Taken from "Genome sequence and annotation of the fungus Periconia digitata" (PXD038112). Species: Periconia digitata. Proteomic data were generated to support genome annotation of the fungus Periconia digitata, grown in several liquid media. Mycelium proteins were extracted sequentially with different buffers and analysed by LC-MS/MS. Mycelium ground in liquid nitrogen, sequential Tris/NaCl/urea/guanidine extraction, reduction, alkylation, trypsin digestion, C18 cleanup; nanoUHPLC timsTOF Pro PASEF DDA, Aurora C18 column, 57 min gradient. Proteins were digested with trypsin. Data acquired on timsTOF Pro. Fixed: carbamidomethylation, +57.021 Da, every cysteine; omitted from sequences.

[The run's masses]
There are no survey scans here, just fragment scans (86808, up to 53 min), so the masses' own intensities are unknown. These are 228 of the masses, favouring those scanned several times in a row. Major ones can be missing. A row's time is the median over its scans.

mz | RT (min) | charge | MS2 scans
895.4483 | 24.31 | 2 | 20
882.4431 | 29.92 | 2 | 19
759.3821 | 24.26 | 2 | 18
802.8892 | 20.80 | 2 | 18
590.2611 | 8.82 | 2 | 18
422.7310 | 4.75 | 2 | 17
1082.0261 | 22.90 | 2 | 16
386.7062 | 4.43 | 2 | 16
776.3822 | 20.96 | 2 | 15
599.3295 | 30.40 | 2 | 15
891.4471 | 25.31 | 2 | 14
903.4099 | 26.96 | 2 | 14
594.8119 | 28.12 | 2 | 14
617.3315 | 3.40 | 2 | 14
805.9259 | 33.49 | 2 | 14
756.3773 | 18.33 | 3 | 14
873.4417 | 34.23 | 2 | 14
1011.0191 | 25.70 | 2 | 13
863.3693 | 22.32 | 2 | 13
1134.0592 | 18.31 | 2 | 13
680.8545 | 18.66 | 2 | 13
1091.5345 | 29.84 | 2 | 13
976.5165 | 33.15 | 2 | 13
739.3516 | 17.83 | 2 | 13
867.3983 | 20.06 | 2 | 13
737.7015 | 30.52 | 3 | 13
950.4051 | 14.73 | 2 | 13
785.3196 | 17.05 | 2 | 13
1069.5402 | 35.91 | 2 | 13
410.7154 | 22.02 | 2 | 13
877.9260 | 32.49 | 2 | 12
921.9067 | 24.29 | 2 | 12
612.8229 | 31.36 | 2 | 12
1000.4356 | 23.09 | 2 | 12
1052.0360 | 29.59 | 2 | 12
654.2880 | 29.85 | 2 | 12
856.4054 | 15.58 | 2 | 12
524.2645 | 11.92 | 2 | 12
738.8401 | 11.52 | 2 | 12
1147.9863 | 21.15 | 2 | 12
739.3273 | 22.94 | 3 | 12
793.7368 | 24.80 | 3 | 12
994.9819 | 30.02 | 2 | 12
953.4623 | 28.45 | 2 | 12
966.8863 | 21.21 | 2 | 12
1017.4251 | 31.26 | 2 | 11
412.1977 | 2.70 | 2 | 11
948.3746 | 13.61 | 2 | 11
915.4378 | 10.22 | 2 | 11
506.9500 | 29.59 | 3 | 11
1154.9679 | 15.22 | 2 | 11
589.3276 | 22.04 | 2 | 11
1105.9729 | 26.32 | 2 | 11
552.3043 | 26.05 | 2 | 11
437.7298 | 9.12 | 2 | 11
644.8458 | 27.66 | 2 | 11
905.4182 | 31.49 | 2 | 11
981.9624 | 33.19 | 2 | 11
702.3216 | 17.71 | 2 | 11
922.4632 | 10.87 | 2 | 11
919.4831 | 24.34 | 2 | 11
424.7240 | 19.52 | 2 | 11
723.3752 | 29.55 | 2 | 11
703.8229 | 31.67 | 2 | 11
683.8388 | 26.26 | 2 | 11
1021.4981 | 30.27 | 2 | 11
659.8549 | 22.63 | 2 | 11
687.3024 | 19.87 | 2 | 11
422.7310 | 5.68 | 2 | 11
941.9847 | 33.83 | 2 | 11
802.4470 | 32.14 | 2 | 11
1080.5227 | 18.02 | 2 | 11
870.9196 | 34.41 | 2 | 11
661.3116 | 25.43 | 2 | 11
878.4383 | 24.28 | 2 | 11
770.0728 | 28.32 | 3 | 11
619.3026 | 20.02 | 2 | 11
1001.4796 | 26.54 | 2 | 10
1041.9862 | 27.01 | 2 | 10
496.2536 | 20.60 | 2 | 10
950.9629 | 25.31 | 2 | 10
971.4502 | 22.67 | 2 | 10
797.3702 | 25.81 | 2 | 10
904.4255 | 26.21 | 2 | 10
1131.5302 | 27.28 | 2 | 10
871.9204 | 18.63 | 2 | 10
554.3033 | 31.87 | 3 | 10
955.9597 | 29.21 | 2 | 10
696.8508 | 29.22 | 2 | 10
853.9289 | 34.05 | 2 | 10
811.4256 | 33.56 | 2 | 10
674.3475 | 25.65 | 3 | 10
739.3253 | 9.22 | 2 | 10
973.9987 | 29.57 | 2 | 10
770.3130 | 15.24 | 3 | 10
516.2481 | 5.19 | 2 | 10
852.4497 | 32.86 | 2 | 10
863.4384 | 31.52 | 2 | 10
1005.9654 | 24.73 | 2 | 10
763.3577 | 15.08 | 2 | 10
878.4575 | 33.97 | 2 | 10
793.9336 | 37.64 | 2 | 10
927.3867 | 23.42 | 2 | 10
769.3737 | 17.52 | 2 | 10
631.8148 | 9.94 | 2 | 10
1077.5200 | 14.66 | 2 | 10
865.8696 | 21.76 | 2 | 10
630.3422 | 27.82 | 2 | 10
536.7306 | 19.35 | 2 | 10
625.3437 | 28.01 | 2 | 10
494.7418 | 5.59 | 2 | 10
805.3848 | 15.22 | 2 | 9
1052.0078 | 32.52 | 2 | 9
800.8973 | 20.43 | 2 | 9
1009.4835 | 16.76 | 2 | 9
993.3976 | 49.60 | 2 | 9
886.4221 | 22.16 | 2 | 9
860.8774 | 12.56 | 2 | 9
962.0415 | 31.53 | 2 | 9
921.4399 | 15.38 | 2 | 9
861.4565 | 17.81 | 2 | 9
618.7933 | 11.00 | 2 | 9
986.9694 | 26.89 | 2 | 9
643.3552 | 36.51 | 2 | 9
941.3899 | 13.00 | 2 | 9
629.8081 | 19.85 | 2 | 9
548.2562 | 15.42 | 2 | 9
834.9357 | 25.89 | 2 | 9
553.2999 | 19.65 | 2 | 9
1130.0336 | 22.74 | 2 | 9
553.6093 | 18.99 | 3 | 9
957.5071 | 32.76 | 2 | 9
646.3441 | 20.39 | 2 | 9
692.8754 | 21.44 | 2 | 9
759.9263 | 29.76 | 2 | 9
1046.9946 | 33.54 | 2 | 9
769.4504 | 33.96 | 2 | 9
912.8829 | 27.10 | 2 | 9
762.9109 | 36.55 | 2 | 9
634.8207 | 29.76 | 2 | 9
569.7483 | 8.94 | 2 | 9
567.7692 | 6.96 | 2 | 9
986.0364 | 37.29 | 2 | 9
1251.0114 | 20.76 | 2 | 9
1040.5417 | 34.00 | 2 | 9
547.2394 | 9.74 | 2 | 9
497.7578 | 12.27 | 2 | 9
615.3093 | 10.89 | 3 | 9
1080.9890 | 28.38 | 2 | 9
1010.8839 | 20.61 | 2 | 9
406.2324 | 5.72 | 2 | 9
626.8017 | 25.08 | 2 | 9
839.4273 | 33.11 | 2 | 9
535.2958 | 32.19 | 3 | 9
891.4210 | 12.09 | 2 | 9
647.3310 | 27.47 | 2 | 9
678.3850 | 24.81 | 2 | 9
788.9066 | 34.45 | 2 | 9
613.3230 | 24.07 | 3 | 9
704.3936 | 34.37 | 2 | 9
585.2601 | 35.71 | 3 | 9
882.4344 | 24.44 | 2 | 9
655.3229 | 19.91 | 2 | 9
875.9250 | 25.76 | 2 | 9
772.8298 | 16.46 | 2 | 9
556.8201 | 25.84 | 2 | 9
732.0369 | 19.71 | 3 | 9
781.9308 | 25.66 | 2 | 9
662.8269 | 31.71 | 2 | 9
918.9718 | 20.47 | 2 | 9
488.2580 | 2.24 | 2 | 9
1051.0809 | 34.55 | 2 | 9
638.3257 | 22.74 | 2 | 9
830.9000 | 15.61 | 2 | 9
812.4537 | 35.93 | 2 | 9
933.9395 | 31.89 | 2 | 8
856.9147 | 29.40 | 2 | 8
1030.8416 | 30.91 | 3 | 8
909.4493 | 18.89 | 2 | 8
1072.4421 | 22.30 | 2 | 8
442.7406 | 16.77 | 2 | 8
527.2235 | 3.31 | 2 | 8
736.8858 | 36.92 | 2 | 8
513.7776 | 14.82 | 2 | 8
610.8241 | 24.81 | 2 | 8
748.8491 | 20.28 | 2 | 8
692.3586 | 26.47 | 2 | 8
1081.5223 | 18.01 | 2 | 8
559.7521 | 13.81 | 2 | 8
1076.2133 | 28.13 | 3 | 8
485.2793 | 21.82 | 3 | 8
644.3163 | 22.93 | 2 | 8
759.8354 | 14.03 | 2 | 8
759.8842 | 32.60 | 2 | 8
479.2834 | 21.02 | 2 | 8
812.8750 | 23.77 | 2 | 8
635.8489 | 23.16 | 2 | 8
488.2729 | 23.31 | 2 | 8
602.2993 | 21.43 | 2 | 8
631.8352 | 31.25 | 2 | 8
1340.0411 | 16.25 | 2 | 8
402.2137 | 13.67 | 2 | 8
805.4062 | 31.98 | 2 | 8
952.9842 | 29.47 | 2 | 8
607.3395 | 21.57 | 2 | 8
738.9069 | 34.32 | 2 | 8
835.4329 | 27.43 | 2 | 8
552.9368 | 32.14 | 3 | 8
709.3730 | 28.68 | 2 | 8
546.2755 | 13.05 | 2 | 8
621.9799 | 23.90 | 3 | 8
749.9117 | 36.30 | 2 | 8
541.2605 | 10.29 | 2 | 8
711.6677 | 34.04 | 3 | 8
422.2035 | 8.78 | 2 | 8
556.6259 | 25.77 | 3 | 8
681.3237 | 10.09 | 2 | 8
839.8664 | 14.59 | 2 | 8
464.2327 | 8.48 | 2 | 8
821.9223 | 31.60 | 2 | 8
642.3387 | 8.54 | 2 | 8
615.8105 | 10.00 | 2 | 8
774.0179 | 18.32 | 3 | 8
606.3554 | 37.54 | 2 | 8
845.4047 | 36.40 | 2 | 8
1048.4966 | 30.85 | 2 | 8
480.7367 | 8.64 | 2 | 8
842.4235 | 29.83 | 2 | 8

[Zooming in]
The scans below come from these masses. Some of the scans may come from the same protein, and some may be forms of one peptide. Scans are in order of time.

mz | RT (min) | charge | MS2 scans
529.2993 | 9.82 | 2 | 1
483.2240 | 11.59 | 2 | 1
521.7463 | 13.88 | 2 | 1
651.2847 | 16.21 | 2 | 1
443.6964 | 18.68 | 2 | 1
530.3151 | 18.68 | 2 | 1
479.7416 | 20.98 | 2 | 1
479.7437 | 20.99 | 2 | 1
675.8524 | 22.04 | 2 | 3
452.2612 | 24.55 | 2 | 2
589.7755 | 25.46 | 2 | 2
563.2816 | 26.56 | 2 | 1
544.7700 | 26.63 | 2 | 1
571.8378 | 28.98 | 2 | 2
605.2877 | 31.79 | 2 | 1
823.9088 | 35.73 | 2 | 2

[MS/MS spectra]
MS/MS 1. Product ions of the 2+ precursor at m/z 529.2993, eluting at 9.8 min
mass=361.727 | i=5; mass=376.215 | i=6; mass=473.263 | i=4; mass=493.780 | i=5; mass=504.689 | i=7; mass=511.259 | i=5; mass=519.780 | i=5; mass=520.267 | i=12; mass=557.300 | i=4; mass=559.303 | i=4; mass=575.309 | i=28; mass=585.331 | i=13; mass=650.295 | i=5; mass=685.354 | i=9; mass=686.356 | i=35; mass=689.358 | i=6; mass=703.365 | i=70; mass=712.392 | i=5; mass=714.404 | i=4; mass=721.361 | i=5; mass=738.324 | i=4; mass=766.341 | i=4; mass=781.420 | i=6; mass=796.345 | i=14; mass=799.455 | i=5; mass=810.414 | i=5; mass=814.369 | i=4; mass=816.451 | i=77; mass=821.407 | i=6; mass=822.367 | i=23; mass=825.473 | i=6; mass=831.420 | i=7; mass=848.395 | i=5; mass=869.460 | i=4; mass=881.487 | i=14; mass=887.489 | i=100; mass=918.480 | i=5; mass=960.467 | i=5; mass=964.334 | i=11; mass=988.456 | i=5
Candidate: AVALQQAQTK
Probability correct: 99%
Peak annotations:
887.489: y8+
816.451: y7+
703.365: y6+
575.309: y5+
685.354: y6-H2O+
376.215: y3+
493.780: y9++
557.300: y5-H2O+

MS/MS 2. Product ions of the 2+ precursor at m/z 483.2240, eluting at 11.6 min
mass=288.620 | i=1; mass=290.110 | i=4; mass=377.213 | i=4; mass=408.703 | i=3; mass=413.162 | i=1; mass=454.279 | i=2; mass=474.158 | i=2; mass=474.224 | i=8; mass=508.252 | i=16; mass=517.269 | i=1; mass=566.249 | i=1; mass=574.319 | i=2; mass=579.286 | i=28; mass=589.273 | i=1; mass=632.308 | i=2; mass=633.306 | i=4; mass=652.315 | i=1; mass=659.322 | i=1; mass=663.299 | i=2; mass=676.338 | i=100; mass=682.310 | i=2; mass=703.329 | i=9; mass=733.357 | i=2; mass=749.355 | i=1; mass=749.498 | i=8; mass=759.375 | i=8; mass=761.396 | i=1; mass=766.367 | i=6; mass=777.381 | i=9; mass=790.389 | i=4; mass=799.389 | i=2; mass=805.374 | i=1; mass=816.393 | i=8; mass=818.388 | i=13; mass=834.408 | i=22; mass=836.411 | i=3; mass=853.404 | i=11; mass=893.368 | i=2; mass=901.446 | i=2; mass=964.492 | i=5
Candidate: MGTPAMTTR
Probability correct: 99%
Peak annotations:
676.338: y6+
579.286: y5+
834.408: y8+
508.252: y4+
777.381: y7+
474.224: precursor-H2O++
816.393: y8-H2O+
759.375: y7-H2O+
377.213: y3+
290.110: b3+
408.703: y8-H2O++
659.322: y6-NH3+

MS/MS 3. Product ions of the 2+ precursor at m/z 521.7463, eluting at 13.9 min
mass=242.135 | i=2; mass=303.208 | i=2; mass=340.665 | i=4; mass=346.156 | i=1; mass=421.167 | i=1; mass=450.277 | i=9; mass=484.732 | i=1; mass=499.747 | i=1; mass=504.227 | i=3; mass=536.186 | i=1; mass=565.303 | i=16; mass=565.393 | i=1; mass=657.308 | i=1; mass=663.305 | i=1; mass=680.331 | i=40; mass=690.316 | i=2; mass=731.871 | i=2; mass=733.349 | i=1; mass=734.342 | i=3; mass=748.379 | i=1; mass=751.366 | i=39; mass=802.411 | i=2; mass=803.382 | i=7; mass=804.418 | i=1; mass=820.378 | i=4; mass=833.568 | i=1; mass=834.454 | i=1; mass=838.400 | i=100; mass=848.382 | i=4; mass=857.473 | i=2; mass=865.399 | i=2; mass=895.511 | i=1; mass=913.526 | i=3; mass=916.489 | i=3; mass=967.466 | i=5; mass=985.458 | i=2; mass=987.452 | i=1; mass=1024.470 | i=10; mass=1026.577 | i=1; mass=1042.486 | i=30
Candidate: GFSADDFKR
Probability correct: 99%
Peak annotations:
838.400: y7+
680.331: y5+
751.366: y6+
1042.486: precursor+
565.303: y4+
450.277: y3+
967.466: y8-H2O+
820.378: y7-H2O+
340.665: y5++
734.342: y6-NH3+
303.208: y2+
985.458: y8+
421.167: internal-FSAD
733.349: y6-H2O+
484.732: y8-NH3++
663.305: y5-NH3+

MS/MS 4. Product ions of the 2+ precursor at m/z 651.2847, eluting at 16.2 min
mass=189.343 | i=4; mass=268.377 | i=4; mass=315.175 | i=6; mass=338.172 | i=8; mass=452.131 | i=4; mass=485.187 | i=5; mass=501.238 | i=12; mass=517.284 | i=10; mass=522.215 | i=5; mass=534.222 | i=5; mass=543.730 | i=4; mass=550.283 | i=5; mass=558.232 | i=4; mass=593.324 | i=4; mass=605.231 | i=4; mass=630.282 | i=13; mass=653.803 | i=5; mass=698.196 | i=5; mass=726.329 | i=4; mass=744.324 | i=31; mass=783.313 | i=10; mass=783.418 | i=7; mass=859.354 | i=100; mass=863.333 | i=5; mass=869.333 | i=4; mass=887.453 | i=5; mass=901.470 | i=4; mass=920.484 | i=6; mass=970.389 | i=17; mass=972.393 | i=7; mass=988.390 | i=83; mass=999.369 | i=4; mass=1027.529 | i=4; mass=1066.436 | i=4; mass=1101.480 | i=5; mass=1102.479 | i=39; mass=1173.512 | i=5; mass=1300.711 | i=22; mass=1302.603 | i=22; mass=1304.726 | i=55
Candidate: EAIEDNEYYR
Probability correct: 99%
Peak annotations:
859.354: y6+
988.390: y7+
744.324: y5+
970.389: y7-H2O+
630.282: y4+
501.238: y3+
783.313: b7-H2O+
1101.480: y8+
726.329: y5-H2O+
558.232: b5+

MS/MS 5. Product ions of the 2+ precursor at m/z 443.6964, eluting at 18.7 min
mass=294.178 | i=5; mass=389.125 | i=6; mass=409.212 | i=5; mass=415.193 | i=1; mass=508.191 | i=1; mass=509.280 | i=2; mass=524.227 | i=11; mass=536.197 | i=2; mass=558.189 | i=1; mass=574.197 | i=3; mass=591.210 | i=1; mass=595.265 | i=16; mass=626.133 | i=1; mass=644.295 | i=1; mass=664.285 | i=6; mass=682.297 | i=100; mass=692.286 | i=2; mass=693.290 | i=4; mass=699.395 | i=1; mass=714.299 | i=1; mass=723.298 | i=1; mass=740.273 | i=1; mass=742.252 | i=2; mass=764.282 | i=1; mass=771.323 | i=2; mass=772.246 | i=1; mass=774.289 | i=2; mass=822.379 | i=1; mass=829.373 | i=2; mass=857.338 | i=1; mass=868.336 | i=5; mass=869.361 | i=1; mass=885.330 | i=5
Compared with scan 3, the neutral mass is about 156.10 Da lighter. Shifted by that mass: scan 3's y3+ to 294.178 (y2+ here), y4+ to 409.212 (y3+ here), y5+ to 524.227 (y4+ here), y6+ to 595.265 (y5+ here), y7+ to 682.297 (y6+ here).
Candidate: GFSADDFK
Probability correct: 99%
Peak annotations:
682.297: y6+
595.265: y5+
524.227: y4+
664.285: y6-H2O+
389.125: internal-SADD
294.178: y2+
409.212: y3+
829.373: y7+
415.193: y7++
740.273: b7+

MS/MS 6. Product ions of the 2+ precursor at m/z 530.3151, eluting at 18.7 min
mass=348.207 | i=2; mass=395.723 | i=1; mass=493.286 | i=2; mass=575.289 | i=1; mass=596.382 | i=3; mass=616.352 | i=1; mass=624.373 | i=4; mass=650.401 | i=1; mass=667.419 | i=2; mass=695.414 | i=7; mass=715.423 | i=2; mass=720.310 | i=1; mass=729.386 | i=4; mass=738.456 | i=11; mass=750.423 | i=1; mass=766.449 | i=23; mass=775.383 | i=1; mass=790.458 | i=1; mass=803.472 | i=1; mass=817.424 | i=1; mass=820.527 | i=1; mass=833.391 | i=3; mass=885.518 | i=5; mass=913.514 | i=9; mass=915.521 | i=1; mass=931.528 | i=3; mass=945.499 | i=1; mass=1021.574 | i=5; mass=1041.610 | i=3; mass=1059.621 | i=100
Candidate: RLPGSIAAFK
Probability correct: 90%
Peak annotations:
1059.621: precursor+
766.449: b8+
738.456: a8+
913.514: b9+
695.414: b7+
885.518: y9-H2O+
624.373: b6+
596.382: a6+
667.419: a7+
348.207: b7++
493.286: b5-H2O+
395.723: y8++

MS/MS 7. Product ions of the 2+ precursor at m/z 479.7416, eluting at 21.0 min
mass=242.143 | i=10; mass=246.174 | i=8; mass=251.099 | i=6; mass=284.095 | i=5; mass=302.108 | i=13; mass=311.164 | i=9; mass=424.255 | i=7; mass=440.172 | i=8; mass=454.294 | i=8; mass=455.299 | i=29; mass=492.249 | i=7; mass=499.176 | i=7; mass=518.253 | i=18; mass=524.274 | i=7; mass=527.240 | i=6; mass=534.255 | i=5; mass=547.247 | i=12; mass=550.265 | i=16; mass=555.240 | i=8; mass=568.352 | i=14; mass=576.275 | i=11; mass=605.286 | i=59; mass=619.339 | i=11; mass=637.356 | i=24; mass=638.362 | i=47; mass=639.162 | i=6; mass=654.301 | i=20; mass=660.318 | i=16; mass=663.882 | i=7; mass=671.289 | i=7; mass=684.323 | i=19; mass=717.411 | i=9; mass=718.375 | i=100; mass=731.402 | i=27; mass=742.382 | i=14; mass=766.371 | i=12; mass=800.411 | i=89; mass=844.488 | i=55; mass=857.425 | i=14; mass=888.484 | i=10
Candidate: TGYIDYVK
Probability correct: 98%
Peak annotations:
800.411: y6+
637.356: y5+
857.425: y7+
619.339: y5-H2O+
524.274: y4+
Further peaks fit a co-eluting peptide: AGLLSVEDR, charge 2, m/z 480.26; its peaks: y4+ 518.253, y5+ 605.286, y6+ 718.375, y8+ 888.484

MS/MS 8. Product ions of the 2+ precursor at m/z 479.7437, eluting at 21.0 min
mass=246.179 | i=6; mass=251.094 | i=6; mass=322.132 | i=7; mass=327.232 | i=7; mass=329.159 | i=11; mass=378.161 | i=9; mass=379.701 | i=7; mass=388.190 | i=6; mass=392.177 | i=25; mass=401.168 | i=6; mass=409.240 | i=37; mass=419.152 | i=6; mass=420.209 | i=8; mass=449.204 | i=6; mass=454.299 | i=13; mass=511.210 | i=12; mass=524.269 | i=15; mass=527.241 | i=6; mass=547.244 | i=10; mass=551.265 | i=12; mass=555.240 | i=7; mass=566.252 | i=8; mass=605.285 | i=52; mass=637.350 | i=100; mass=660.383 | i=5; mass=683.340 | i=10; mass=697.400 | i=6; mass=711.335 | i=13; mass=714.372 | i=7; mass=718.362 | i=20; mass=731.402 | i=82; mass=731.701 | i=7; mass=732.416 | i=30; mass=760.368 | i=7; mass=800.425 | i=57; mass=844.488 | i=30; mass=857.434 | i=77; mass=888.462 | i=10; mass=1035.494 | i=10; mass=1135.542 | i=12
The same precursor as scan 7 and at about the same time. The peaks in common include that scan's y4+, y5+ and y7+.
Candidate: TGYIDYVK
Probability correct: 99%
Peak annotations:
637.350: y5+
857.434: y7+
409.240: y3+
392.177: internal-YID
524.269: y4+
378.161: internal-DYV
420.209: y7-H2O++
322.132: b3+
555.240: internal-YIDY
246.179: y2+

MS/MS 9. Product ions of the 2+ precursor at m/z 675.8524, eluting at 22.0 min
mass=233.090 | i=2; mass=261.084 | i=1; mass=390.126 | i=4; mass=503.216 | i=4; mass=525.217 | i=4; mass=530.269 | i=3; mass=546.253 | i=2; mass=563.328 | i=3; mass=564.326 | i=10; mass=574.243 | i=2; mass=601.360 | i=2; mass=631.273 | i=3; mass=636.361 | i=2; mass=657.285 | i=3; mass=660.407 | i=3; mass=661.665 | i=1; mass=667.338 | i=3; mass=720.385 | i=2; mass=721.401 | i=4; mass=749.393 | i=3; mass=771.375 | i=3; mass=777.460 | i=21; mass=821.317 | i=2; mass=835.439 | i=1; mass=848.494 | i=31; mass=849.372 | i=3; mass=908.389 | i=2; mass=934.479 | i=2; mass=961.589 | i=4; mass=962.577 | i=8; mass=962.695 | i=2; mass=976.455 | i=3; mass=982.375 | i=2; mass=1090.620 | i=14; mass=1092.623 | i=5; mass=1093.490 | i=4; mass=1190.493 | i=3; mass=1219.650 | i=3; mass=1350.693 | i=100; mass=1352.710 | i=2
Candidate: MEELATLYRPK
Probability correct: 99%
Peak annotations:
1350.693: precursor+
848.494: y7+
777.460: y6+
1090.620: y9+
503.216: b4+
961.589: y8+
390.126: b3+
667.338: precursor-NH3++
563.328: y4+
657.285: b6-H2O+
1219.650: y10+
233.090: a2+
574.243: b5+
546.253: a5+
261.084: b2+

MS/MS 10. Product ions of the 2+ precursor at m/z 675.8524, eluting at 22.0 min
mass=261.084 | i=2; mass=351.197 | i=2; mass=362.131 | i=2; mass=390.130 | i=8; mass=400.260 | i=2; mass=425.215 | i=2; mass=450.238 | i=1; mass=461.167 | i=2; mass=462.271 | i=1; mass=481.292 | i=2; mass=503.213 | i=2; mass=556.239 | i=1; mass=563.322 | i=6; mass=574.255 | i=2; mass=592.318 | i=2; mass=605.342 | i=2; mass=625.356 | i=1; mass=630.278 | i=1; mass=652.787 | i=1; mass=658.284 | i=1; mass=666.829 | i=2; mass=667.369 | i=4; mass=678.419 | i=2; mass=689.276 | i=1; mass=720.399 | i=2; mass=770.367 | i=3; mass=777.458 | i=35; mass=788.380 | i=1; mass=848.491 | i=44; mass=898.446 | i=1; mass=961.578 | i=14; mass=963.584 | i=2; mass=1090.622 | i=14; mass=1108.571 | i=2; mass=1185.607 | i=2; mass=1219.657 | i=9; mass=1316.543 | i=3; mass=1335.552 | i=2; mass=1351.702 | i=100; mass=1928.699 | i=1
Same precursor as scan 9 and at about the same time. The peaks in common include scan 9's b4+, b5+, y4+, y6+, y7+, y8+, y9+ and y10+.
Candidate: MEELATLYRPK
Probability correct: 99%
Peak annotations:
848.491: y7+
777.458: y6+
961.578: y8+
1090.622: y9+
1219.657: y10+
390.130: b3+
563.322: y4+
770.367: b7-H2O+
261.084: b2+
574.255: b5+
362.131: a3+
400.260: y3+
503.213: b4+
481.292: y8++
556.239: b5-H2O+
788.380: b7+

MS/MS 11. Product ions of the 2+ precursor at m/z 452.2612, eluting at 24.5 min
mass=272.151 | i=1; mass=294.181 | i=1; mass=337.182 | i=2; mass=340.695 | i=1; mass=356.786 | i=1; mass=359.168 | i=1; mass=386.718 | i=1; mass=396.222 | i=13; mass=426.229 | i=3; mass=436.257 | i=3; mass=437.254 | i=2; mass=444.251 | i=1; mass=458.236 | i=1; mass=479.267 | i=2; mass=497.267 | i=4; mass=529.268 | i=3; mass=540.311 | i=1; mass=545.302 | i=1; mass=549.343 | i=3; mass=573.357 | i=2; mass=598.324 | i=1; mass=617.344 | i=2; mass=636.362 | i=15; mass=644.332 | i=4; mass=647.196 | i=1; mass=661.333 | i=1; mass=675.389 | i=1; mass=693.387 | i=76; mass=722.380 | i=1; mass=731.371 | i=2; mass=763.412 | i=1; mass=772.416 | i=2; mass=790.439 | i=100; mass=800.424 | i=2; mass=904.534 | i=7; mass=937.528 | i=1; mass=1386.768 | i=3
Candidate: LPGSIAAFK
Probability correct: 99%
Peak annotations:
790.439: y8+
693.387: y7+
636.362: y6+
497.267: internal-PGSIAA
436.257: y4+
549.343: y5+
337.182: b4-H2O+
386.718: y8-H2O++
294.181: y2+
675.389: y7-H2O+

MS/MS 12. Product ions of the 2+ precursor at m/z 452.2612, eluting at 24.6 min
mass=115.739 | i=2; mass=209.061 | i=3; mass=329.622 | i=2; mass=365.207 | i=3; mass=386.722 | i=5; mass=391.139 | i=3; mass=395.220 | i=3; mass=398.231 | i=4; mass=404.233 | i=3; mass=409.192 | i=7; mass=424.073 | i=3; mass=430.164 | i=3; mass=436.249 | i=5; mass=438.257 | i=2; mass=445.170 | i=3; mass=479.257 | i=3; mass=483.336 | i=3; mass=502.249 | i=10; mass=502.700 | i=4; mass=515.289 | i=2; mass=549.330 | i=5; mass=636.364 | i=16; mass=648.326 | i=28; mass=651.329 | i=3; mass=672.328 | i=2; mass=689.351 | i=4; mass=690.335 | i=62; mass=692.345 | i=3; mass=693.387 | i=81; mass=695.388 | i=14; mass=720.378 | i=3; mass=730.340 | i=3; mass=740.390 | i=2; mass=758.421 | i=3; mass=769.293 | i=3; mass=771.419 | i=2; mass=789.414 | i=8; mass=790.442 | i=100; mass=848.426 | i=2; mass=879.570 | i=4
The same precursor as scan 11 and at about the same time. The peaks in common include scan 11's y4+, y5+, y6+, y7+ and y8+.
Candidate: LPGSIAAFK
Probability correct: 98%
Peak annotations:
790.442: y8+
693.387: y7+
636.364: y6+
386.722: y8-H2O++
549.330: y5+
436.249: y4+
365.207: y3+

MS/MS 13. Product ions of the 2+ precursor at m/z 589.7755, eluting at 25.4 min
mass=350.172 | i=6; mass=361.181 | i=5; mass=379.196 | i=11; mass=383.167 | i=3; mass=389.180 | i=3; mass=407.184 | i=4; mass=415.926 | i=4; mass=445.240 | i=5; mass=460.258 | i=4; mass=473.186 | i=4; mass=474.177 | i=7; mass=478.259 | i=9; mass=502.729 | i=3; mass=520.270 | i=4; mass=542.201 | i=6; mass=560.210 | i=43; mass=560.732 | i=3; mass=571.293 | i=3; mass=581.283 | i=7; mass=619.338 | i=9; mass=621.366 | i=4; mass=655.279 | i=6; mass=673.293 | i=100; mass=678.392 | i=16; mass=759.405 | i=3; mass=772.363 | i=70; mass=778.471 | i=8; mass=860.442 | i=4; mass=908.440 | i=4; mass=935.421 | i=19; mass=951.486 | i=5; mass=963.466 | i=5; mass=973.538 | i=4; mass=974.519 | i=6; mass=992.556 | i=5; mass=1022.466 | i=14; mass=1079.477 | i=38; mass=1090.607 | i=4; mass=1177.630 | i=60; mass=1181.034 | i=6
Candidate: VGSYVLSDMAH
Probability correct: 99%
Peak annotations:
673.293: y6+
772.363: y7+
560.210: y5+
1079.477: y10+
935.421: y8+
1022.466: y9+
379.196: a4+
619.338: b6+
542.201: y5-H2O+
350.172: internal-SYV
655.279: y6-H2O+
407.184: b4+
473.186: y4+
389.180: b4-H2O+
502.729: y9-H2O++

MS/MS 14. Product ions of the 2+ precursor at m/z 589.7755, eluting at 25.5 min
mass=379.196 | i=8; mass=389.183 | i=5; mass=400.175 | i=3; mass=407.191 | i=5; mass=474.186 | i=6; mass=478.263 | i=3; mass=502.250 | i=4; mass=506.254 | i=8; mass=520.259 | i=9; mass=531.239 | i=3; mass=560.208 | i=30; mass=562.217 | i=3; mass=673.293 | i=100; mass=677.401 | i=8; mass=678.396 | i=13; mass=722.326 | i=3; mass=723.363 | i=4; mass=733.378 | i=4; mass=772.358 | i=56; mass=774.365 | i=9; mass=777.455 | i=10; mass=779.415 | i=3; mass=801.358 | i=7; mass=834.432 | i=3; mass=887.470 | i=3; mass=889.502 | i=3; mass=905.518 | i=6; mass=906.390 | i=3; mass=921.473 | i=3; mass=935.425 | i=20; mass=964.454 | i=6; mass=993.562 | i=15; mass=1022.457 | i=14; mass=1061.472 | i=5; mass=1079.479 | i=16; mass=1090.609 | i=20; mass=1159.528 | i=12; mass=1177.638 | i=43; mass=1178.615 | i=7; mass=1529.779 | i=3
The same precursor as scan 13 and at about the same time. The peaks in common include that scan's b4+, y5+, y6+, y7+, y8+, y9+ and y10+.
Candidate: VGSYVLSDMAH
Probability correct: 99%
Peak annotations:
673.293: y6+
772.358: y7+
560.208: y5+
935.425: y8+
1079.479: y10+
1022.457: y9+
379.196: a4+
506.254: b5+
389.183: b4-H2O+
1061.472: y10-H2O+
407.191: b4+
478.263: a5+
531.239: y10-H2O++

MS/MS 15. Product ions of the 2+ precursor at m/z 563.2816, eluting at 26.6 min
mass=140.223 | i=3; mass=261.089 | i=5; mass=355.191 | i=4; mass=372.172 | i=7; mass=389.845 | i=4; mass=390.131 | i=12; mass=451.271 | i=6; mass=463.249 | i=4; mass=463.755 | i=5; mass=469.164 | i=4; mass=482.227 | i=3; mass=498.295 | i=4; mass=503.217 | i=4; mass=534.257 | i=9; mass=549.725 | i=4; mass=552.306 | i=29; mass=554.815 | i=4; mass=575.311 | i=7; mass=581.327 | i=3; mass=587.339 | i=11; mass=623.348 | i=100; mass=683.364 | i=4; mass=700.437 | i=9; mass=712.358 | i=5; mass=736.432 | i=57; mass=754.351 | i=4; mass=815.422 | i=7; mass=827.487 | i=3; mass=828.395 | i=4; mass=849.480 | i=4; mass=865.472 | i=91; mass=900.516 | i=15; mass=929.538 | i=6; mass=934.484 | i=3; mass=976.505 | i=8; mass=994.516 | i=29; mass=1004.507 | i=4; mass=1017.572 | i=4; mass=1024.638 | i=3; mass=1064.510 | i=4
Compared with scan 9, this peptide measures about 225.14 Da lighter. The peaks in common include scan 9's b2+, b3+ and b4+. Shifted by that mass: that scan's y6+ to 552.306 (y4+ here), y7+ to 623.348 (y5+ here), y8+ to 736.432 (y6+ here), y9+ to 865.472 (y7+ here), y10+ to 994.516 (y8+ here).
Candidate: MEELATLYR
Probability correct: 99%
Peak annotations:
623.348: y5+
865.472: y7+
736.432: y6+
994.516: y8+
552.306: y4+
390.131: b3+
976.505: y8-H2O+
372.172: internal-EEL
261.089: b2+
503.217: b4+

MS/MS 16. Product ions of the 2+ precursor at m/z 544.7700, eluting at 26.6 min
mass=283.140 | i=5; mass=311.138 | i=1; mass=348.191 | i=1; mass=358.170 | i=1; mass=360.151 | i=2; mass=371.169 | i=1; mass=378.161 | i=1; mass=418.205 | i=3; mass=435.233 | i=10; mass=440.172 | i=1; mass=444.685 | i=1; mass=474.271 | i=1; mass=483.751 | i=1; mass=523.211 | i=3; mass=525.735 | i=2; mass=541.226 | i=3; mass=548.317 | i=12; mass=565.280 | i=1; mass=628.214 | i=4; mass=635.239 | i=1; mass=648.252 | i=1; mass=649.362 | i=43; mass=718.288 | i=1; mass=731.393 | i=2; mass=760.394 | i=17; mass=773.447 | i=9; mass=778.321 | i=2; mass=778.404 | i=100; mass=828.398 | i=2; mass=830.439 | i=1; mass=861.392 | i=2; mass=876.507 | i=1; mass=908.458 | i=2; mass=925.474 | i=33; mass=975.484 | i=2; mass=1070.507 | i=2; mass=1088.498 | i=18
Candidate: YFETLPYR
Probability correct: 99%
Peak annotations:
778.404: y6+
649.362: y5+
925.474: y7+
760.394: y6-H2O+
548.317: y4+
435.233: y3+
283.140: a2+
523.211: b4-H2O+
541.226: b4+
418.205: y3-NH3+
360.151: internal-FET-H2O
311.138: b2+
378.161: internal-FET

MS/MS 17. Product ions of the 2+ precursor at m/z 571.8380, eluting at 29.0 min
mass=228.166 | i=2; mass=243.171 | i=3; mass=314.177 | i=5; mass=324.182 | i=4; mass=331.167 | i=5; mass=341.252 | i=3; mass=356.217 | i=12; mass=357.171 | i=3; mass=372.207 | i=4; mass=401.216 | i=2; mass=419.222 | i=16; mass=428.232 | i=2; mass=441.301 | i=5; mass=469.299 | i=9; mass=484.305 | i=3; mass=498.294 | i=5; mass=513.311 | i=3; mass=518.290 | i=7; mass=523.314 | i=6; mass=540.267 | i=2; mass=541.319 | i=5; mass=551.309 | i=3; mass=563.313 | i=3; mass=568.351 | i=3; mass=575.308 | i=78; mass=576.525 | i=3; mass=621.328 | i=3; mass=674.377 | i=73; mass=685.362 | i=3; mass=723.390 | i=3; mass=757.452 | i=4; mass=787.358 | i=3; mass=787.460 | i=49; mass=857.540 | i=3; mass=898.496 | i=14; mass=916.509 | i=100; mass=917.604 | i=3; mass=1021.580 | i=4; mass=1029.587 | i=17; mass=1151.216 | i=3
Candidate: ILELVGVASNK
Probability correct: 99%
Peak annotations:
916.509: y9+
575.308: y6+
674.377: y7+
787.460: y8+
1029.587: y10+
419.222: y4+
898.496: y9-H2O+
356.217: b3+
469.299: b4+
518.290: y5+
441.301: a4+
401.216: y4-H2O+

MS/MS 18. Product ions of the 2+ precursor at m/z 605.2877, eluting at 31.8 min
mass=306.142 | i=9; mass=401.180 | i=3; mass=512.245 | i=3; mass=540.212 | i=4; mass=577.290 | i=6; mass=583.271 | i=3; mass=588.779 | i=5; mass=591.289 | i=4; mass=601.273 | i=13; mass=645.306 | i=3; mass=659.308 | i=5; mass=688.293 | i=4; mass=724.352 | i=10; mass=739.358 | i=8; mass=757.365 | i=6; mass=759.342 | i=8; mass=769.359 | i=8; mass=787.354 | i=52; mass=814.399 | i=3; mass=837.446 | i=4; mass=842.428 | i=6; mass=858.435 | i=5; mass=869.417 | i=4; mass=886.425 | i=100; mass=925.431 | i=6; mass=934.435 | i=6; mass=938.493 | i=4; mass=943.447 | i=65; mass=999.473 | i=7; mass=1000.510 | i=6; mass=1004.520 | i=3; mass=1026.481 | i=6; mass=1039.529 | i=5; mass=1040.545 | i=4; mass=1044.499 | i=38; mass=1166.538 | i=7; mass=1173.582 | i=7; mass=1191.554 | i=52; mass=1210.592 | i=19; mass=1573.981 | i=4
Candidate: KEVEDWVGTF
Probability correct: 99%
Peak annotations:
886.425: b7+
943.447: b8+
787.354: b6+
1044.499: b9+
601.273: b5+
306.142: y3-H2O+
769.359: b6-H2O+
934.435: y8-H2O+
925.431: b8-H2O+
1026.481: b9-H2O+
858.435: a7+
869.417: b7-NH3+
591.289: y5-H2O+
401.180: internal-DWV
583.271: b5-H2O+

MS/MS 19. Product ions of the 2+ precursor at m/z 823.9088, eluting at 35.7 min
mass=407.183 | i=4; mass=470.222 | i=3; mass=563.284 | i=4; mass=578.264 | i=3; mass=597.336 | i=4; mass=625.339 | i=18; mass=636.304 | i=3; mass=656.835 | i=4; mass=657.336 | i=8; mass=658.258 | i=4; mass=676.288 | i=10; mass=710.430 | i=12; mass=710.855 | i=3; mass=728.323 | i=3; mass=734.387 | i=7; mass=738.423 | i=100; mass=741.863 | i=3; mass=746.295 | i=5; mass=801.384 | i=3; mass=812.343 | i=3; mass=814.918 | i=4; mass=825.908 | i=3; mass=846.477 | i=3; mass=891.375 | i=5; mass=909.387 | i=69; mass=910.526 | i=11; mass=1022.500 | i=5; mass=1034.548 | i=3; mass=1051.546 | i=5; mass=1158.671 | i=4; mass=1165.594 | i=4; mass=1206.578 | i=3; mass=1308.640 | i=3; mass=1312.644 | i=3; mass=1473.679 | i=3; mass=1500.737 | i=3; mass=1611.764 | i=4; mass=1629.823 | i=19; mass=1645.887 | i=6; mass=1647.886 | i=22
Candidate: HFINLIPSENFTSQ
Probability correct: 99%
Peak annotations:
738.423: b6+
909.387: y8+
625.339: b5+
710.430: a6+
676.288: internal-PSENFT
1051.546: b9+
891.375: y8-H2O+
656.835: b11++
1165.594: b10+
1500.737: b13+
1312.644: b11+
812.343: y7+
741.863: b13-H2O++

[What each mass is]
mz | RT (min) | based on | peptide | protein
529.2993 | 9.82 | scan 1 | AVALQQAQTK | Serine hydroxymethyltransferase (A0A9W4XJU3)
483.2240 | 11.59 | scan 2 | MGTPAMTTR | Serine hydroxymethyltransferase (A0A9W4XJU3)
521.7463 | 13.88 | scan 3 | GFSADDFKR | Serine hydroxymethyltransferase (A0A9W4XJU3)
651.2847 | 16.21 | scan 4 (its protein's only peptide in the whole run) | EAIEDNEYYR | BZIP domain-containing protein (A0A9W4XSP5) (rests on one peptide)
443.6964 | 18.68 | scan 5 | GFSADDFK | Serine hydroxymethyltransferase (A0A9W4XJU3)
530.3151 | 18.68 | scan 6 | RLPGSIAAFK | Serine hydroxymethyltransferase (A0A9W4XJU3)
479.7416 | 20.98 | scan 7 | TGYIDYVK | Serine hydroxymethyltransferase (A0A9W4XJU3)
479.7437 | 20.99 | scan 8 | TGYIDYVK | Serine hydroxymethyltransferase (A0A9W4XJU3)
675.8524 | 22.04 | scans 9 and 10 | MEELATLYRPK | Serine hydroxymethyltransferase (A0A9W4XJU3)
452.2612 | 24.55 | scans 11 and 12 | LPGSIAAFK | Serine hydroxymethyltransferase (A0A9W4XJU3)
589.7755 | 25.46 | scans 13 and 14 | VGSYVLSDMAH | Serine hydroxymethyltransferase (A0A9W4XJU3)
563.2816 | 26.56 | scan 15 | MEELATLYR | Serine hydroxymethyltransferase (A0A9W4XJU3)
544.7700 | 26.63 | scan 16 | YFETLPYR | Serine hydroxymethyltransferase (A0A9W4XJU3)
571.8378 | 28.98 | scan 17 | ILELVGVASNK | Serine hydroxymethyltransferase (A0A9W4XJU3)
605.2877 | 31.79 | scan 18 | KEVEDWVGTF | Serine hydroxymethyltransferase (A0A9W4XJU3)
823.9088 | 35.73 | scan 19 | HFINLIPSENFTSQ | Serine hydroxymethyltransferase (A0A9W4XJU3)

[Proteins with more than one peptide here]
- Scans 1, 2, 3, 5, 6, 7, 8, 9, 10, 11, 12, 13, 14, 15, 16, 17, 18 and 19: 14 peptides of Serine hydroxymethyltransferase (PDIGIT_LOCUS7655, A0A9W4XJU3). These scans cover residues 74-87, 194-201, 206-224, 249-259, 340-349, 409-419, 436-453, 482-491 and 508-517 of its 525 residues.